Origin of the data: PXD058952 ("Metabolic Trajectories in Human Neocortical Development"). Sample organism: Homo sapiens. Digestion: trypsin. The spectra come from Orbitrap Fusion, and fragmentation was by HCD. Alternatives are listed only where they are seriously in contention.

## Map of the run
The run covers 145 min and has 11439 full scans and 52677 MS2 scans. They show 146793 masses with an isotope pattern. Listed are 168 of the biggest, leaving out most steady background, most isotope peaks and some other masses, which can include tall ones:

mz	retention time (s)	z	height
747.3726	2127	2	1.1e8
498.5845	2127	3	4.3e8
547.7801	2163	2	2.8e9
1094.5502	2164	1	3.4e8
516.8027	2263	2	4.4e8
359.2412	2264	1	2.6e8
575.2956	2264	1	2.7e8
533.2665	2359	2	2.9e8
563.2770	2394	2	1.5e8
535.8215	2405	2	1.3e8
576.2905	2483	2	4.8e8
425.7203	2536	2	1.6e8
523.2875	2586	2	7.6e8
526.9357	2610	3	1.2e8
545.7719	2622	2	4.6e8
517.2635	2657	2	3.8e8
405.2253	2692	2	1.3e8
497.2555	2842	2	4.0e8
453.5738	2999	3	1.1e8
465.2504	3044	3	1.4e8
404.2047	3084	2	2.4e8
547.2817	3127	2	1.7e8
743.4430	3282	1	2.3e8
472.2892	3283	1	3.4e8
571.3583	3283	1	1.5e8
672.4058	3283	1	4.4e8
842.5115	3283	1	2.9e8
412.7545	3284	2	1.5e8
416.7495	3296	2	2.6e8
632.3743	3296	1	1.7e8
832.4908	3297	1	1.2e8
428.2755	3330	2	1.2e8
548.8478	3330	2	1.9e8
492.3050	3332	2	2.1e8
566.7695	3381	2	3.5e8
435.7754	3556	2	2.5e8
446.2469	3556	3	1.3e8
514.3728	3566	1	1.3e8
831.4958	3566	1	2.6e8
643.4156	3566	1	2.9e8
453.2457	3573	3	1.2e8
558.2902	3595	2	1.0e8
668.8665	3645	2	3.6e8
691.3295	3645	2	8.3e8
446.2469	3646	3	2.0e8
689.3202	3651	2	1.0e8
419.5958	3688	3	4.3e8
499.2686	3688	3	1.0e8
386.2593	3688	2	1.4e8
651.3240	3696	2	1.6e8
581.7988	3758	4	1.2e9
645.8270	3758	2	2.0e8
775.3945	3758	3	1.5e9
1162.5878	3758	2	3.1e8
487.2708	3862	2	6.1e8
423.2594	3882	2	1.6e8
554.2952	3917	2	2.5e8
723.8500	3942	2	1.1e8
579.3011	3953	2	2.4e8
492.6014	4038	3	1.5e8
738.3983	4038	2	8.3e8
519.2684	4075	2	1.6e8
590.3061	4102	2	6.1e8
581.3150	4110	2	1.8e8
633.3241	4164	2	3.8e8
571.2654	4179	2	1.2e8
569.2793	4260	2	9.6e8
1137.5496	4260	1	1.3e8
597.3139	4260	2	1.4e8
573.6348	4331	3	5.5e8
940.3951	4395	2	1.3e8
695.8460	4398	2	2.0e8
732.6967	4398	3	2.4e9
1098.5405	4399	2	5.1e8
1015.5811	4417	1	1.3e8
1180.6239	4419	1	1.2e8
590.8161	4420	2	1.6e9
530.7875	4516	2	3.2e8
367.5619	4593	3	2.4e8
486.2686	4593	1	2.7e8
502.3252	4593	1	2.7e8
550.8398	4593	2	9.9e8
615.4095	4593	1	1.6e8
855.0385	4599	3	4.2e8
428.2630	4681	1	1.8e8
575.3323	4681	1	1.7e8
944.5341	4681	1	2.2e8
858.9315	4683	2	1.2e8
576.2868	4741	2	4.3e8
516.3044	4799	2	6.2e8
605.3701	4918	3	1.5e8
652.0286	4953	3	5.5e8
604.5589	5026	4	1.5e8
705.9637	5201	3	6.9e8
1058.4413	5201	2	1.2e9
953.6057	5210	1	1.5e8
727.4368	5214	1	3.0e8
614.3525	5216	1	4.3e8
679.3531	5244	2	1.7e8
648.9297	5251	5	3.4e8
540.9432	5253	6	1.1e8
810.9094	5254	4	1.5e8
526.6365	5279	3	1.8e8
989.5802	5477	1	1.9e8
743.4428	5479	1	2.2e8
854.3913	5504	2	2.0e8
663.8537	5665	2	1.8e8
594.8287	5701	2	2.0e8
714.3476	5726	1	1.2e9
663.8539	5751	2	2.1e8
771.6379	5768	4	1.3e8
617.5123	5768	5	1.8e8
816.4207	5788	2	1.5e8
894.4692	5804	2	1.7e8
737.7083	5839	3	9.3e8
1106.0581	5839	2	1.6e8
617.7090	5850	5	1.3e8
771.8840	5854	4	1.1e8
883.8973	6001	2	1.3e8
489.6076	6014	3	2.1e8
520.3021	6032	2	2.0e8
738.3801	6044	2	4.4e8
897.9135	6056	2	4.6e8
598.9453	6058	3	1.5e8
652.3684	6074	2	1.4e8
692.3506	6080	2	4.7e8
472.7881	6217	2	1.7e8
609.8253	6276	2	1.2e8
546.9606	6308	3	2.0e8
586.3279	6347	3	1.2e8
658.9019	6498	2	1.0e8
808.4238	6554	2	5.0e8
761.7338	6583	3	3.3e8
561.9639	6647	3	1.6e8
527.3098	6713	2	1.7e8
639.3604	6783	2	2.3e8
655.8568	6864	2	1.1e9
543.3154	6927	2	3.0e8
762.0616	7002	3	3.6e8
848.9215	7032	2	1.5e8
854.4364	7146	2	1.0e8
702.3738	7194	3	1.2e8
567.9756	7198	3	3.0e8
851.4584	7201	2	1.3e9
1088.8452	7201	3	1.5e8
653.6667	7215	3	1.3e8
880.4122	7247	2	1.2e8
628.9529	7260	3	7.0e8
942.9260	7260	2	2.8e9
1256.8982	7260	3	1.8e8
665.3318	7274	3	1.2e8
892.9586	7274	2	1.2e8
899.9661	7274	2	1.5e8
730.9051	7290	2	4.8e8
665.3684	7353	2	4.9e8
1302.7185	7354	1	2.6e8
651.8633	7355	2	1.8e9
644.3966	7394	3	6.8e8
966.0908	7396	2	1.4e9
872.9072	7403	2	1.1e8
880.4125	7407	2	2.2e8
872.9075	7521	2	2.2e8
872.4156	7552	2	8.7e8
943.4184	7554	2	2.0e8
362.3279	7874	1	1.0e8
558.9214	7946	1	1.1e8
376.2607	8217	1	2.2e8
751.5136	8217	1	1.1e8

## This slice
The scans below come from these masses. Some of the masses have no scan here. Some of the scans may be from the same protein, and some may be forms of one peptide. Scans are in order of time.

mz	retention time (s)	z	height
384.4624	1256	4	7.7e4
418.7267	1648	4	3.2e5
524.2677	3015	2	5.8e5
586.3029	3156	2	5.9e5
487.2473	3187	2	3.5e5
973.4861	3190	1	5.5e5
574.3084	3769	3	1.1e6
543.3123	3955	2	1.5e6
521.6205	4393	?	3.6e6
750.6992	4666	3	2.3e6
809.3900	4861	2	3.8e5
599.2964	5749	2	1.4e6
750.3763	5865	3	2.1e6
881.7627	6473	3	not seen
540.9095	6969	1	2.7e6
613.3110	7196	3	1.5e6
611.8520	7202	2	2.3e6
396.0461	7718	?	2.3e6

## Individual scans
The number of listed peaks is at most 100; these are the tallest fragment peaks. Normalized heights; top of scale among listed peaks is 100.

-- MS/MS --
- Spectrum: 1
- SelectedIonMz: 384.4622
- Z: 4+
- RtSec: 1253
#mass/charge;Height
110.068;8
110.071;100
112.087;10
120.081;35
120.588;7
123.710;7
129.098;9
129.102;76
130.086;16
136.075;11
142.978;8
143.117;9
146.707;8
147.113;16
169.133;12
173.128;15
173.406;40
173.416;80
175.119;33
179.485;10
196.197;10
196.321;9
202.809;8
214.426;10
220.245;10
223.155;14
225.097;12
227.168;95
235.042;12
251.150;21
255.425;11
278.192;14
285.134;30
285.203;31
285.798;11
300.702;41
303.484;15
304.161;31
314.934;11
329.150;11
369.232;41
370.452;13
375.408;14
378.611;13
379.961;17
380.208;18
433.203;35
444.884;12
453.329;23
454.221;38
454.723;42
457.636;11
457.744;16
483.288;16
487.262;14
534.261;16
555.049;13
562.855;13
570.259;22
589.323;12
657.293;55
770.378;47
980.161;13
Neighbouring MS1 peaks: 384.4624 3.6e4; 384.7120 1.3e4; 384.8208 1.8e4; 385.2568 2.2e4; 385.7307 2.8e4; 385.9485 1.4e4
Plausible peptides:
1. RKPVFHLSHEER	almost certain
Fragment matches: y1 (175.119); y2 (304.161); y3 (433.203); y4 (570.259); y5 (657.293); y5++ (329.150); y6 (770.378); y7++ (454.221); b2 (285.203); b8++ (483.288); parent-H2O++++ (379.961); parent-NH3++++ (380.208); H immonium (110.071); R-NH3 immonium (112.087); F immonium (120.081); y7++ iso1 (454.723)

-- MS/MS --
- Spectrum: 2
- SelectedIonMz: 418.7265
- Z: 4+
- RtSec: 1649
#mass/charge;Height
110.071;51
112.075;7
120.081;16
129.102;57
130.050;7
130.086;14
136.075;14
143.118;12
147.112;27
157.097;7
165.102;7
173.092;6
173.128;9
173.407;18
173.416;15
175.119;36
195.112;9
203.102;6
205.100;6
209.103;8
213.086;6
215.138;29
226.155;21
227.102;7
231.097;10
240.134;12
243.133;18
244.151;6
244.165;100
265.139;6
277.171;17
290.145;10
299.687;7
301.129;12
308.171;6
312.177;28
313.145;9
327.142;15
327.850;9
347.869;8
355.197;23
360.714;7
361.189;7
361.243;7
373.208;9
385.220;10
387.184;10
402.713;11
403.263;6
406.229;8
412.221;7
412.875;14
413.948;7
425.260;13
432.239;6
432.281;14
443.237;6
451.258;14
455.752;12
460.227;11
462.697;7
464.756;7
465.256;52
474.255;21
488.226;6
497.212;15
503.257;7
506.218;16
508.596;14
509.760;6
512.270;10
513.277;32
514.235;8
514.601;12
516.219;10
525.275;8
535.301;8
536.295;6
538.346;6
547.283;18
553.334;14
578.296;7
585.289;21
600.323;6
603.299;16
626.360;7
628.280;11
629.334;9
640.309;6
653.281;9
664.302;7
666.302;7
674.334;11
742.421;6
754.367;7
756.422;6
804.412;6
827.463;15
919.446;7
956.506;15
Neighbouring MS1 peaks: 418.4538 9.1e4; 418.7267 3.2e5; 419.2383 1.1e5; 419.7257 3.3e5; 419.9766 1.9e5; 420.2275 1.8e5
Plausible peptides:
1. IEEKQKELAETEPK	almost certain
Fragment matches: y1 (147.112); y2 (244.165); y3 (373.208); y4 (474.255); y5 (603.299); y6 (674.334); b2 (243.133); b6 (756.422); b7++ (443.237); b9++ (535.301); y1-H2O (129.102); y1-NH3 (130.086); y2-H2O (226.155); y3-H2O (355.197); y5-H2O (585.289); y10-NH3++ (578.296); a2 (215.138); EEK internal (387.184)

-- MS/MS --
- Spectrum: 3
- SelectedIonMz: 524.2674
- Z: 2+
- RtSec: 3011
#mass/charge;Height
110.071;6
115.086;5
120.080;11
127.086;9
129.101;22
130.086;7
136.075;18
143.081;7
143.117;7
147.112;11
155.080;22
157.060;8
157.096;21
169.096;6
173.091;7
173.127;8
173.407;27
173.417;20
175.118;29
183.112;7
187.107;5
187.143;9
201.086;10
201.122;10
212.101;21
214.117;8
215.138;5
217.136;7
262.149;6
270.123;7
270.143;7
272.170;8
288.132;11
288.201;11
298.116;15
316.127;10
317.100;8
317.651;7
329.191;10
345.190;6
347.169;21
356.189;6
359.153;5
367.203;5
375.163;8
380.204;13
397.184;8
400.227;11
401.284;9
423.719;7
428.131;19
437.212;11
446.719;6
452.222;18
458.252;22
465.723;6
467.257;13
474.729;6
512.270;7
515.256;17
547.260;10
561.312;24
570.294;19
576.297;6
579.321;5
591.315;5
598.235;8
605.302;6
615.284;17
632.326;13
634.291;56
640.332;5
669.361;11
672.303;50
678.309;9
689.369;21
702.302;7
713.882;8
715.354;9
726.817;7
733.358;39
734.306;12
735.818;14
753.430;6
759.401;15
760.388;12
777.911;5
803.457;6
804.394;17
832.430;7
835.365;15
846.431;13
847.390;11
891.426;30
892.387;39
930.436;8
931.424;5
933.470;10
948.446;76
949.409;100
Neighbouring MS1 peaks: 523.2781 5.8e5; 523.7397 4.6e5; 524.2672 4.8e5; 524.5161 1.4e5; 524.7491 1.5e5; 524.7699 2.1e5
Plausible peptides:
1. VGSDQC(+57.02)LLR	almost certain
Fragment matches: y1 (175.118); y2 (288.201); y3 (401.284); y4 (561.312); y5 (689.369); y5++ (345.190); y6 (804.394); y7 (891.426); y8 (948.446); y8++ (474.729); b2 (157.096); b4 (359.153); y7-H2O++ (437.212); y8-H2O (930.436); y8-NH3 (931.424); y8-H2O++ (465.723); a2 (129.101); parent-H2O++ (515.256)

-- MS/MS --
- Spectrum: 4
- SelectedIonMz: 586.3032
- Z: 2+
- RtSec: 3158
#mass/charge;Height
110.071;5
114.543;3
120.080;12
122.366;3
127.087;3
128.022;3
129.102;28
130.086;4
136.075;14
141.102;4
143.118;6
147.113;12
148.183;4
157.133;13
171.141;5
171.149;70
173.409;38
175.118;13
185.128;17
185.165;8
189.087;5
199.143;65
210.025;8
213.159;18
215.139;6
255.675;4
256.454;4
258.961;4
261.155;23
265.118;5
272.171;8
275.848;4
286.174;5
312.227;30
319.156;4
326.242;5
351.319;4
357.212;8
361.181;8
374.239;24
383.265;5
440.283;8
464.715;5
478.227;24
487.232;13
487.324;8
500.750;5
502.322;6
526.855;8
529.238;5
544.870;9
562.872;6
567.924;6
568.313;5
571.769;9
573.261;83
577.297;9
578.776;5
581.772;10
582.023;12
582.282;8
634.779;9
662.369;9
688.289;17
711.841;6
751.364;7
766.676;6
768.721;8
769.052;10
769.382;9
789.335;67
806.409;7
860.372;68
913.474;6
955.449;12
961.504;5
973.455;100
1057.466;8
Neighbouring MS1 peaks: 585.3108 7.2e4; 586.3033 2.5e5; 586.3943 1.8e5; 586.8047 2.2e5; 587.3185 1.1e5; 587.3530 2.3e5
Plausible peptides:
1. VVLATDPDADR	almost certain
Fragment matches: y1 (175.118); y3 (361.181); y5 (573.261); y6 (688.289); y7 (789.335); y8 (860.372); y9 (973.455); y9++ (487.232); b2 (199.143); b3 (312.227); b4 (383.265); y9-H2O (955.449); y9-H2O++ (478.227); a2 (171.149); parent-H2O++ (577.297); LA-CO internal (157.133); LA internal (185.128); VL-CO internal (185.165); VL internal (213.159); LAT internal (286.174)

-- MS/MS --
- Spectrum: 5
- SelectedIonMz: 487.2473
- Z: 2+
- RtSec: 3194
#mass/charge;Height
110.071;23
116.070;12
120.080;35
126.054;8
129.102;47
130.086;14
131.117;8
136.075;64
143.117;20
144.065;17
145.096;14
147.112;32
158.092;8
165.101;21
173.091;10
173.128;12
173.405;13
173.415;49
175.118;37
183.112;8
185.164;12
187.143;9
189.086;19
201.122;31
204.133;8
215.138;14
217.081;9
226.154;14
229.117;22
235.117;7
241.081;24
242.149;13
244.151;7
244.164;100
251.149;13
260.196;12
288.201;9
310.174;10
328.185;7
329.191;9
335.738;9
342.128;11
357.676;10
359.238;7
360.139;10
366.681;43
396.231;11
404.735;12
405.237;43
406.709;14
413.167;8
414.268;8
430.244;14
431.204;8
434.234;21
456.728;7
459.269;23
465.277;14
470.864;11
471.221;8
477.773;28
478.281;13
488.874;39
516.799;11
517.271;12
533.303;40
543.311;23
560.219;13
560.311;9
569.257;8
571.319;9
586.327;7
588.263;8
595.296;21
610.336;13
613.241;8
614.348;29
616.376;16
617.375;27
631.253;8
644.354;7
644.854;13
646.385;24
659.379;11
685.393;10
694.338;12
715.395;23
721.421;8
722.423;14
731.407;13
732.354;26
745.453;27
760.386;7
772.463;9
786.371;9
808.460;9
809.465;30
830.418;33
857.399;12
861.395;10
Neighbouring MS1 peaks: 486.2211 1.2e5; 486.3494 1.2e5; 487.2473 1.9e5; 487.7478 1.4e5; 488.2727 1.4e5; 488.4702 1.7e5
Plausible peptides:
1. (+42.01)-TDTAEAVPK	almost certain
Fragment matches: y1 (147.112); y2 (244.164); y4 (414.268); y5 (543.311); y6 (614.348); y7 (715.395); y8 (830.418); b1 (144.065); b3 (360.139); b5 (560.219); b6 (631.253); y1-H2O (129.102); y1-NH3 (130.086); y2-H2O (226.154); y8-H2O++ (406.709); b2-H2O (241.081); b3-H2O (342.128); b4-H2O (413.167); b6-H2O (613.241); a1 (116.070)
Likely also present: EVVIVSATR [z=2] - y1 (175.118); b2 (229.117); b3 (328.185); y4 (434.234); y5 (533.303); y6 (646.385); y7 (745.453)

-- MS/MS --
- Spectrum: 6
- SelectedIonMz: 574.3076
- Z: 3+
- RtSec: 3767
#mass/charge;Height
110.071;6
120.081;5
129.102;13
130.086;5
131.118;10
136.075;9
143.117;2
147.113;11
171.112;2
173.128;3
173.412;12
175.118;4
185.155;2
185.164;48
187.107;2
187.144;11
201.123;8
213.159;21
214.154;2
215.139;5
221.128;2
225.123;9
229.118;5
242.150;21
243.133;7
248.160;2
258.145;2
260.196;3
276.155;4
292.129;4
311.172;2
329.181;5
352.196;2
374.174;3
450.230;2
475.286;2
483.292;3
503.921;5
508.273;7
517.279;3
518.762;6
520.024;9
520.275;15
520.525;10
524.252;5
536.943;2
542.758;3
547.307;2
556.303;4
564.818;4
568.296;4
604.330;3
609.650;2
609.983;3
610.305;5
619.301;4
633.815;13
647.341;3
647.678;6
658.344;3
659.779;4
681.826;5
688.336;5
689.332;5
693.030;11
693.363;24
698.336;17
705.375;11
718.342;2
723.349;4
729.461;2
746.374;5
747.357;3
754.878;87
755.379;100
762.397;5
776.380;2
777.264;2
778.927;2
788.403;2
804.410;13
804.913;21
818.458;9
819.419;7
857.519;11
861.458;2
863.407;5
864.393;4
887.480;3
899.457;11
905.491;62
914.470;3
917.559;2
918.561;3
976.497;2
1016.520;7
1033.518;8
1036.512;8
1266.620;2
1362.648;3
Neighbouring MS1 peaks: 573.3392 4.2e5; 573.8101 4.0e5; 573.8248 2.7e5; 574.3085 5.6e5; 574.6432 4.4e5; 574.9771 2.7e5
Plausible peptides:
1. LVLEMVHHNTASLEK	almost certain
Fragment matches: y1 (147.113); y2 (276.155); y5 (547.307); y7 (762.397); y8 (899.457); y8++ (450.230); y9 (1036.512); y9++ (518.762); y10++ (568.296); y11 (1266.620); y11++ (633.815); y12++ (698.336); y13++ (754.878); y14++ (804.410); b2 (213.159); y1-H2O (129.102); y1-NH3 (130.086); y2-H2O (258.145); y12-H2O++ (689.332); a2 (185.164); LEM internal (374.174); H immonium (110.071); y13++ iso1 (755.379); y14++ iso1 (804.913)
Likely also present: LQSLTENLTK [z=2] - b2 (242.150); y2 (248.160); b3 (329.181); y4 (475.286); y5 (604.330); y6 (705.375); y7 (818.458); y8 (905.491)

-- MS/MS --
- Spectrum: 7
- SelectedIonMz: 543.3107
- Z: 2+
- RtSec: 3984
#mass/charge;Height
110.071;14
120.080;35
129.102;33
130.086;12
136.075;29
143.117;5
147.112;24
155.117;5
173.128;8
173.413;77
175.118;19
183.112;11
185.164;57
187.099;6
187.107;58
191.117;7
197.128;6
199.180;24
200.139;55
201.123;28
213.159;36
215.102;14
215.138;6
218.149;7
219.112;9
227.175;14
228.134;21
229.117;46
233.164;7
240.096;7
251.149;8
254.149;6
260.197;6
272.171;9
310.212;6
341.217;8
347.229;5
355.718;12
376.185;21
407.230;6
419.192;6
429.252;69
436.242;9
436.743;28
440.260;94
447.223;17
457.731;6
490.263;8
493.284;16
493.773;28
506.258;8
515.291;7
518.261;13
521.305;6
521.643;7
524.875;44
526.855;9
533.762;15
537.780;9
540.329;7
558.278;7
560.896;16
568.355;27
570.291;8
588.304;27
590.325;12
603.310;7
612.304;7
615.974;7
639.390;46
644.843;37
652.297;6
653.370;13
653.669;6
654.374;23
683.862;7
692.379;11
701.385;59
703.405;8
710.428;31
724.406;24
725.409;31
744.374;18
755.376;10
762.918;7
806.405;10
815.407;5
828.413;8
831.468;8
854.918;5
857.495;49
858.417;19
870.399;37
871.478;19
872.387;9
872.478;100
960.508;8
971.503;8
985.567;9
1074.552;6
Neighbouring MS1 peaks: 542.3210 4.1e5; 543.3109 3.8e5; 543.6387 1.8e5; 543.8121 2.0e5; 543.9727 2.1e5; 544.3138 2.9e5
Plausible peptides:
1. VEFAAKPPAR	almost certain
Fragment matches: y1 (175.118); y4 (440.260); y5 (568.355); y6 (639.390); y7 (710.428); y7++ (355.718); y8 (857.495); y8++ (429.252); y9++ (493.773); b2 (229.117); b3 (376.185); b4 (447.223); b5 (518.261); a2 (201.123); a5 (490.263); EFAA internal (419.192); F immonium (120.080)

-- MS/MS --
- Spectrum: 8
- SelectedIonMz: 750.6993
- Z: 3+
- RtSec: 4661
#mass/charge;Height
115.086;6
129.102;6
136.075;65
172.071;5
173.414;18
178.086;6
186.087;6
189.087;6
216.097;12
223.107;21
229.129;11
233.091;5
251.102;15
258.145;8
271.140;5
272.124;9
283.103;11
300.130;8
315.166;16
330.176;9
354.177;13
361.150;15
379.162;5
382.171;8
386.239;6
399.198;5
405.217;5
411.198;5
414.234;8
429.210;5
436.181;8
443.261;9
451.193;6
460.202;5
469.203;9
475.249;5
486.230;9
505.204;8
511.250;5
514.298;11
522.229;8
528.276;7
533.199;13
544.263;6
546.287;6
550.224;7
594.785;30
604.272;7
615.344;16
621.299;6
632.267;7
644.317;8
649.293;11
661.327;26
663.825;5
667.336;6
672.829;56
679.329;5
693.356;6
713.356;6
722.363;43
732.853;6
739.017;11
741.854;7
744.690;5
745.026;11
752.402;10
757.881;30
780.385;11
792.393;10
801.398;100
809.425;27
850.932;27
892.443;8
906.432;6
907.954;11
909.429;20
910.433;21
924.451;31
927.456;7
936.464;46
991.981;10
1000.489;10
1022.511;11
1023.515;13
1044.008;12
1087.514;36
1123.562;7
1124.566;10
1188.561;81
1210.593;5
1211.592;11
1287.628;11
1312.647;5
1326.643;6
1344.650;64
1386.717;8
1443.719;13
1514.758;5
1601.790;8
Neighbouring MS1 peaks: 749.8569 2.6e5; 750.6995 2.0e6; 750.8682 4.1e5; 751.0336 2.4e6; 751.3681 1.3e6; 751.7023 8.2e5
Plausible peptides: no peptide assigned

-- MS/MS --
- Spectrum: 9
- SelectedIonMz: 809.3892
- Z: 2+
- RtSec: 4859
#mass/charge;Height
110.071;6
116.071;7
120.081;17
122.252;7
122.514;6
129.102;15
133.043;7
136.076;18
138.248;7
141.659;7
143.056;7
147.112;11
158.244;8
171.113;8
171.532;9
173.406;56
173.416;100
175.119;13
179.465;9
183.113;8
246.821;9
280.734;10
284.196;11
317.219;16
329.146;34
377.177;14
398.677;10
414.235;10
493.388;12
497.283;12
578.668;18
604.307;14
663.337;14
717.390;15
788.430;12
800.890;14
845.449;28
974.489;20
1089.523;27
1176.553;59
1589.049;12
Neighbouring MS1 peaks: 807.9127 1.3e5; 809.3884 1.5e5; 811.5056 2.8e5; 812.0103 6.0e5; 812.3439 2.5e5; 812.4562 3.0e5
Plausible peptides:
1. VDNLSDEGALNISDR	almost certain
Fragment matches: y1 (175.119); y3 (377.177); y5 (604.307); y6 (717.390); y7 (788.430); y8 (845.449); y9 (974.489); y10 (1089.523); y11 (1176.553); b3 (329.146)

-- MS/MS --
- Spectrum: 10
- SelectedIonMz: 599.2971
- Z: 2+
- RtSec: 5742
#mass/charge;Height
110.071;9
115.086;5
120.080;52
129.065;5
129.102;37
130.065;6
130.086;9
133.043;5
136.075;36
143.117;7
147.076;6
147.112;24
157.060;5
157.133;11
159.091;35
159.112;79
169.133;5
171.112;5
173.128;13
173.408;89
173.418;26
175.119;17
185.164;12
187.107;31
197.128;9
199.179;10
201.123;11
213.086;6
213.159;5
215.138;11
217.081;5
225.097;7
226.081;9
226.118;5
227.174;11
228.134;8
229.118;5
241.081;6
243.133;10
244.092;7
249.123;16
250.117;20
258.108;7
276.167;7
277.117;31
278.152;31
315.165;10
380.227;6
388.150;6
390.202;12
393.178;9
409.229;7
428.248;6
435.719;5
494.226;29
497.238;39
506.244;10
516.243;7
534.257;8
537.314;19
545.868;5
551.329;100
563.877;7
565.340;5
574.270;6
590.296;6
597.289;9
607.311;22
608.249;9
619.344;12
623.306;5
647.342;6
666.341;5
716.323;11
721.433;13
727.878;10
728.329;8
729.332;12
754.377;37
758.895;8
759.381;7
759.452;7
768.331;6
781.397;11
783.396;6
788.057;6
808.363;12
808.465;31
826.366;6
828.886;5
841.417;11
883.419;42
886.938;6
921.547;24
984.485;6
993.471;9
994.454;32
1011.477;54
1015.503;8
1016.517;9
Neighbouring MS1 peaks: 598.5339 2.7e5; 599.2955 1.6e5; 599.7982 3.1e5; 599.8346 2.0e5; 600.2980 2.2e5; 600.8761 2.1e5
Plausible peptides:
1. SVQEFLTDMK	almost certain
Fragment matches: y1 (147.112); y2 (278.152); y3 (393.178); y4 (494.226); y5 (607.311); y6 (754.377); y7 (883.419); y8 (1011.477); y8++ (506.244); b2 (187.107); b3 (315.165); y1-H2O (129.102); y1-NH3 (130.086); y8-H2O (993.471); y8-NH3 (994.454); y8-H2O++ (497.238); a2 (159.112); EFL internal (390.202); F immonium (120.080)

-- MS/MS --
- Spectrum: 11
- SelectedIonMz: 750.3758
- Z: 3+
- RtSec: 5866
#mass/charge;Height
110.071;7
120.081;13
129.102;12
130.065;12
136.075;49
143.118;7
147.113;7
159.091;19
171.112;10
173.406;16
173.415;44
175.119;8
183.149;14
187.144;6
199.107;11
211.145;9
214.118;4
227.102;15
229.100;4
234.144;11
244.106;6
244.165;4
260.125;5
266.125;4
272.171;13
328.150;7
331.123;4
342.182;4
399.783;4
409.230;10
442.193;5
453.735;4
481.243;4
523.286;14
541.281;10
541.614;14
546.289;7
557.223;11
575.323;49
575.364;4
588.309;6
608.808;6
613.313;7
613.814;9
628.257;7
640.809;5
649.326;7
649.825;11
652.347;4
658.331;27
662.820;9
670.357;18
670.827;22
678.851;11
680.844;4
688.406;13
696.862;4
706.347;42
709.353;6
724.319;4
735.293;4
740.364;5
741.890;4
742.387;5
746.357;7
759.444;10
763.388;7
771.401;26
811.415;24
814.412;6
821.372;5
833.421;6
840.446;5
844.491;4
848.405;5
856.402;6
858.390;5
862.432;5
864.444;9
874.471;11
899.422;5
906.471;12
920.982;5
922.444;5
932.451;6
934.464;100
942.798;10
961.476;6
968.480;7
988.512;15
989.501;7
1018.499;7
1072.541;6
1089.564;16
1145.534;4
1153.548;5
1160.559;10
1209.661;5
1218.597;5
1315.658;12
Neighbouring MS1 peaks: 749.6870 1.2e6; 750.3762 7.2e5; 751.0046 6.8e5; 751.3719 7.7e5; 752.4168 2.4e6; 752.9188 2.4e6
Plausible peptides:
1. LDVRDTAYPETNDAIPMISK	almost certain
Fragment matches: y1 (147.113); y2 (234.144); y5 (575.323); y6 (688.406); y7 (759.444); y8 (874.471); y9 (988.512); y10 (1089.564); y11 (1218.597); y12 (1315.658); y12++ (658.331); y17++ (961.476); b7 (771.401); b8 (934.464); b10 (1160.559); y1-H2O (129.102); y10-NH3 (1072.541); y12-H2O++ (649.326); y12-NH3++ (649.825); a8 (906.471); PET internal (328.150); TND internal (331.123); IPM internal (342.182); PETN internal (442.193); PETND internal (557.223); PETNDA internal (628.257); Y immonium (136.075)

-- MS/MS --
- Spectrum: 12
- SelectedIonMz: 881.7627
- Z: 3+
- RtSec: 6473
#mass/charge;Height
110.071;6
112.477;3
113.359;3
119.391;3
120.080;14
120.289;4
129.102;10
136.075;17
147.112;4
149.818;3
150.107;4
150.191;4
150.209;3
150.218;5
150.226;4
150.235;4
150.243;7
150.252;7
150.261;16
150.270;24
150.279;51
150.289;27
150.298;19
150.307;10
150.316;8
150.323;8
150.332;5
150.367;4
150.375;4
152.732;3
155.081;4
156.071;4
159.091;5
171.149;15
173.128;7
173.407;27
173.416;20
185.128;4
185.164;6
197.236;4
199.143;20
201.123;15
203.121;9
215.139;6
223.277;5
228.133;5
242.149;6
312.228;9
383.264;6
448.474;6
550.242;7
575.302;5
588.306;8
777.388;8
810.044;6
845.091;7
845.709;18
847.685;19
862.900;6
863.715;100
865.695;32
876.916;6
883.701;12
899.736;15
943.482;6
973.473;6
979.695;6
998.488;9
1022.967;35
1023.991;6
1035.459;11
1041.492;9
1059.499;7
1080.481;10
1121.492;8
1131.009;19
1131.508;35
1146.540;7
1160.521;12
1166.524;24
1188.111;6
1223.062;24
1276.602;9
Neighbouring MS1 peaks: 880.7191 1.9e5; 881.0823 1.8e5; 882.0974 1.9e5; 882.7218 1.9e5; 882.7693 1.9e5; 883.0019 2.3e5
Compared with scan 4, this peptide measures about 1471.67 Da heavier. Shared peaks include scan 4's b2, b3 and b4. Moved by the same mass, divided by the ion's charge: scan 4's y9++ to 1223.062 (y22++ here).
Plausible peptides:
1. VVLATDPDADRLAAAELQEN(+0.98)GC(+57.02)WK	highly likely
Fragment matches: y1 (147.112); y4 (550.242); y8 (1035.459); y18++ (1022.967); y19++ (1080.481); y20++ (1131.009); y21++ (1166.524); y22++ (1223.062); b2 (199.143); b3 (312.228); b4 (383.264); y1-H2O (129.102); a2 (171.149); W immonium (159.091); y20++ iso1 (1131.508)

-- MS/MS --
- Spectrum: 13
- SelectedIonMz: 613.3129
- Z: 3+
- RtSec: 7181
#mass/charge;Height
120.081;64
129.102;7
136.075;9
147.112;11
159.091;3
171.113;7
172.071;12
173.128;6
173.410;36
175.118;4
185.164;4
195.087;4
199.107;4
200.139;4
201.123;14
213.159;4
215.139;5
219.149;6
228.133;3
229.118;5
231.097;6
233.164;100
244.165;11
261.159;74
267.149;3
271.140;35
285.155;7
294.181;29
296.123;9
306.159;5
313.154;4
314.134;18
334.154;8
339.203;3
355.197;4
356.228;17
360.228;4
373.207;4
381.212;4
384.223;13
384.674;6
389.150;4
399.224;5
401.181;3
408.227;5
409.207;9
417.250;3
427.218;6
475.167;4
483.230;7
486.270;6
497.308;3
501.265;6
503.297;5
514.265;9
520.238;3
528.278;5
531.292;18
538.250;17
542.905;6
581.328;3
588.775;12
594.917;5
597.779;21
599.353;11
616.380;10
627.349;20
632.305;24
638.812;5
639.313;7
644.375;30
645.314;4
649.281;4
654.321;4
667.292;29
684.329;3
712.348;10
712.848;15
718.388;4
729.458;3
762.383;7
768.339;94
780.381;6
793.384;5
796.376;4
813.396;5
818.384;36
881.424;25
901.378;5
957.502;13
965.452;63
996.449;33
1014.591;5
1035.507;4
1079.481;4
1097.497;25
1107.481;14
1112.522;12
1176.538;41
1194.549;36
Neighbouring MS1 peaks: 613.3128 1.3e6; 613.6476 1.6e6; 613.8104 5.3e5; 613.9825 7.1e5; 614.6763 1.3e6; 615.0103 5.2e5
Plausible peptides:
1. LFVGNLPTDITEEDFK	almost certain
Fragment matches: y1 (147.112); y2 (294.181); y3 (409.207); y4 (538.250); y5 (667.292); y6 (768.339); y6++ (384.674); y7 (881.424); y8 (996.449); y9 (1097.497); y10 (1194.549); y10++ (597.779); y11++ (654.321); b2 (261.159); b3 (360.228); b4 (417.250); b5 (531.292); b6 (644.375); b9 (957.502); y1-H2O (129.102); y4-H2O (520.238); y5-H2O (649.281); y9-H2O (1079.481); y10-H2O (1176.538); y10-H2O++ (588.775); y11-H2O++ (645.314); y14-H2O++ (780.381); b5-NH3 (514.265); b6-NH3 (627.349); a2 (233.164); a5 (503.297); a6 (616.380); PT-CO internal (171.113); GN internal (172.071); PT internal (199.107); NL-CO internal (200.139); DI-CO internal (201.123); IT internal (215.139); NL internal (228.133); DI internal (229.118); TE internal (231.097); VGN internal (271.140); GNL internal (285.155); PTD-H2O internal (296.123); PTD internal (314.134); VGNL internal (384.223); LPTD internal (427.218); TEED internal (475.167); F immonium (120.081)

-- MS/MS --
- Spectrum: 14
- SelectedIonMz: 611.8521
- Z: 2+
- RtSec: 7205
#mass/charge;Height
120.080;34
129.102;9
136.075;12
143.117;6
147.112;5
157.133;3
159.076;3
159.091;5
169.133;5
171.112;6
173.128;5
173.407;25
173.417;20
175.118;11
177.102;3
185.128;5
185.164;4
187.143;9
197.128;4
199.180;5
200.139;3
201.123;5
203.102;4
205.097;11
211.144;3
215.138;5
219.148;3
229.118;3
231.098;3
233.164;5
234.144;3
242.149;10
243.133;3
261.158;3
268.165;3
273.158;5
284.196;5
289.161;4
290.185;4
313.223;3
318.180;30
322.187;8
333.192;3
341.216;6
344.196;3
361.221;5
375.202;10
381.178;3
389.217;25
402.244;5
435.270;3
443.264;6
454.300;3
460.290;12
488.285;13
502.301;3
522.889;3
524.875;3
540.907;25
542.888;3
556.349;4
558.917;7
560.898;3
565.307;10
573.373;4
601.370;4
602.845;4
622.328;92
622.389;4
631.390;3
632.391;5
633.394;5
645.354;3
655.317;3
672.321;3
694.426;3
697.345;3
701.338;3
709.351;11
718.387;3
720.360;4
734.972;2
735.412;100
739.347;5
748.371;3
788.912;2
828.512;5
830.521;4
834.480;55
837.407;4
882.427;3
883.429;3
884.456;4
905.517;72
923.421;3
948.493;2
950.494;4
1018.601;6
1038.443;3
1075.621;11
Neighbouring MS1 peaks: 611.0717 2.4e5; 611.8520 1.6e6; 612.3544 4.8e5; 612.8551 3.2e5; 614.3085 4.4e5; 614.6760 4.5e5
Plausible peptides:
1. FGIAVLGYLNR	almost certain
Fragment matches: y1 (175.118); y2 (289.161); y3 (402.244); y4 (565.307); y5 (622.328); y6 (735.412); y7 (834.480); y8 (905.517); y9 (1018.601); y10 (1075.621); b2 (205.097); b3 (318.180); b4 (389.217); b5 (488.285); b6 (601.370); y6-NH3 (718.387); a2 (177.102); a3 (290.185); a4 (361.221); a5 (460.290); a6 (573.373); parent-H2O++ (602.845); GI-CO internal (143.117); IA-CO internal (157.133); GI internal (171.112); IA internal (185.128); GIA internal (242.149); IAV internal (284.196); GIAV internal (341.216); F immonium (120.080); Y immonium (136.075)
Likely also present: TLQGLEIELQSQLSM(+15.99)K [z=3] - y1 (147.112); b2 (215.138); y3 (381.178); y6 (709.351); y7 (837.407); y8 (950.494)

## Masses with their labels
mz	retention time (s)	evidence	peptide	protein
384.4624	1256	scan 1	RKPVFHLSHEER	XPR1
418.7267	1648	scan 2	IEEKQKELAETEPK	SMC3
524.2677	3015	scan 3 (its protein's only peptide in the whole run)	VGSDQC(+57.02)LLR	CXADR (rests on one peptide)
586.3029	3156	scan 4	VVLATDPDADR	PGM2L1
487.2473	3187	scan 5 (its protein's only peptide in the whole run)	(+42.01)-TDTAEAVPK	RAMAC (rests on one peptide)
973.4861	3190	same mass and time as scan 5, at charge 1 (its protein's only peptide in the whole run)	(+42.01)-TDTAEAVPK	RAMAC (rests on one peptide)
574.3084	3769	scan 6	LVLEMVHHNTASLEK	BAZ1B
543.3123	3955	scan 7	VEFAAKPPAR	PSPC1
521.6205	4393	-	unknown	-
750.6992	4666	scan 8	unknown	-
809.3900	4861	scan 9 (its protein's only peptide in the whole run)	VDNLSDEGALNISDR	SEC24A (rests on one peptide)
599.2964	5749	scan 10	SVQEFLTDMK	BAZ1B
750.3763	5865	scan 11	LDVRDTAYPETNDAIPMISK	SMC3
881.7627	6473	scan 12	VVLATDPDADRLAAAELQEN(+0.98)GC(+57.02)WK	PGM2L1
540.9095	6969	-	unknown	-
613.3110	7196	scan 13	LFVGNLPTDITEEDFK	PSPC1
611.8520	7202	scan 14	FGIAVLGYLNR	ITGA2
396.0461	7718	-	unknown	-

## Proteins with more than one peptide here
- Scans 2 and 11: 2 peptides of Structural maintenance of chromosomes protein 3 (SMC3, Q9UQE7). These scans cover residues 337-350 and 593-612 of its 1217 residues.
- Scans 4 and 12: 2 peptides of Glucose 1,6-bisphosphate synthase (PGM2L1, Q6PCE3). These scans cover residues 327-350 of its 622 residues.
- Scans 6 and 10: 2 peptides of Tyrosine-protein kinase BAZ1B (BAZ1B, Q9UIG0). These scans cover residues 87-101 and 1400-1409 of its 1483 residues.
- Scans 7 and 13: 2 peptides of Paraspeckle component 1 (PSPC1, Q8WXF1). These scans cover residues 84-99 and 201-210 of its 523 residues.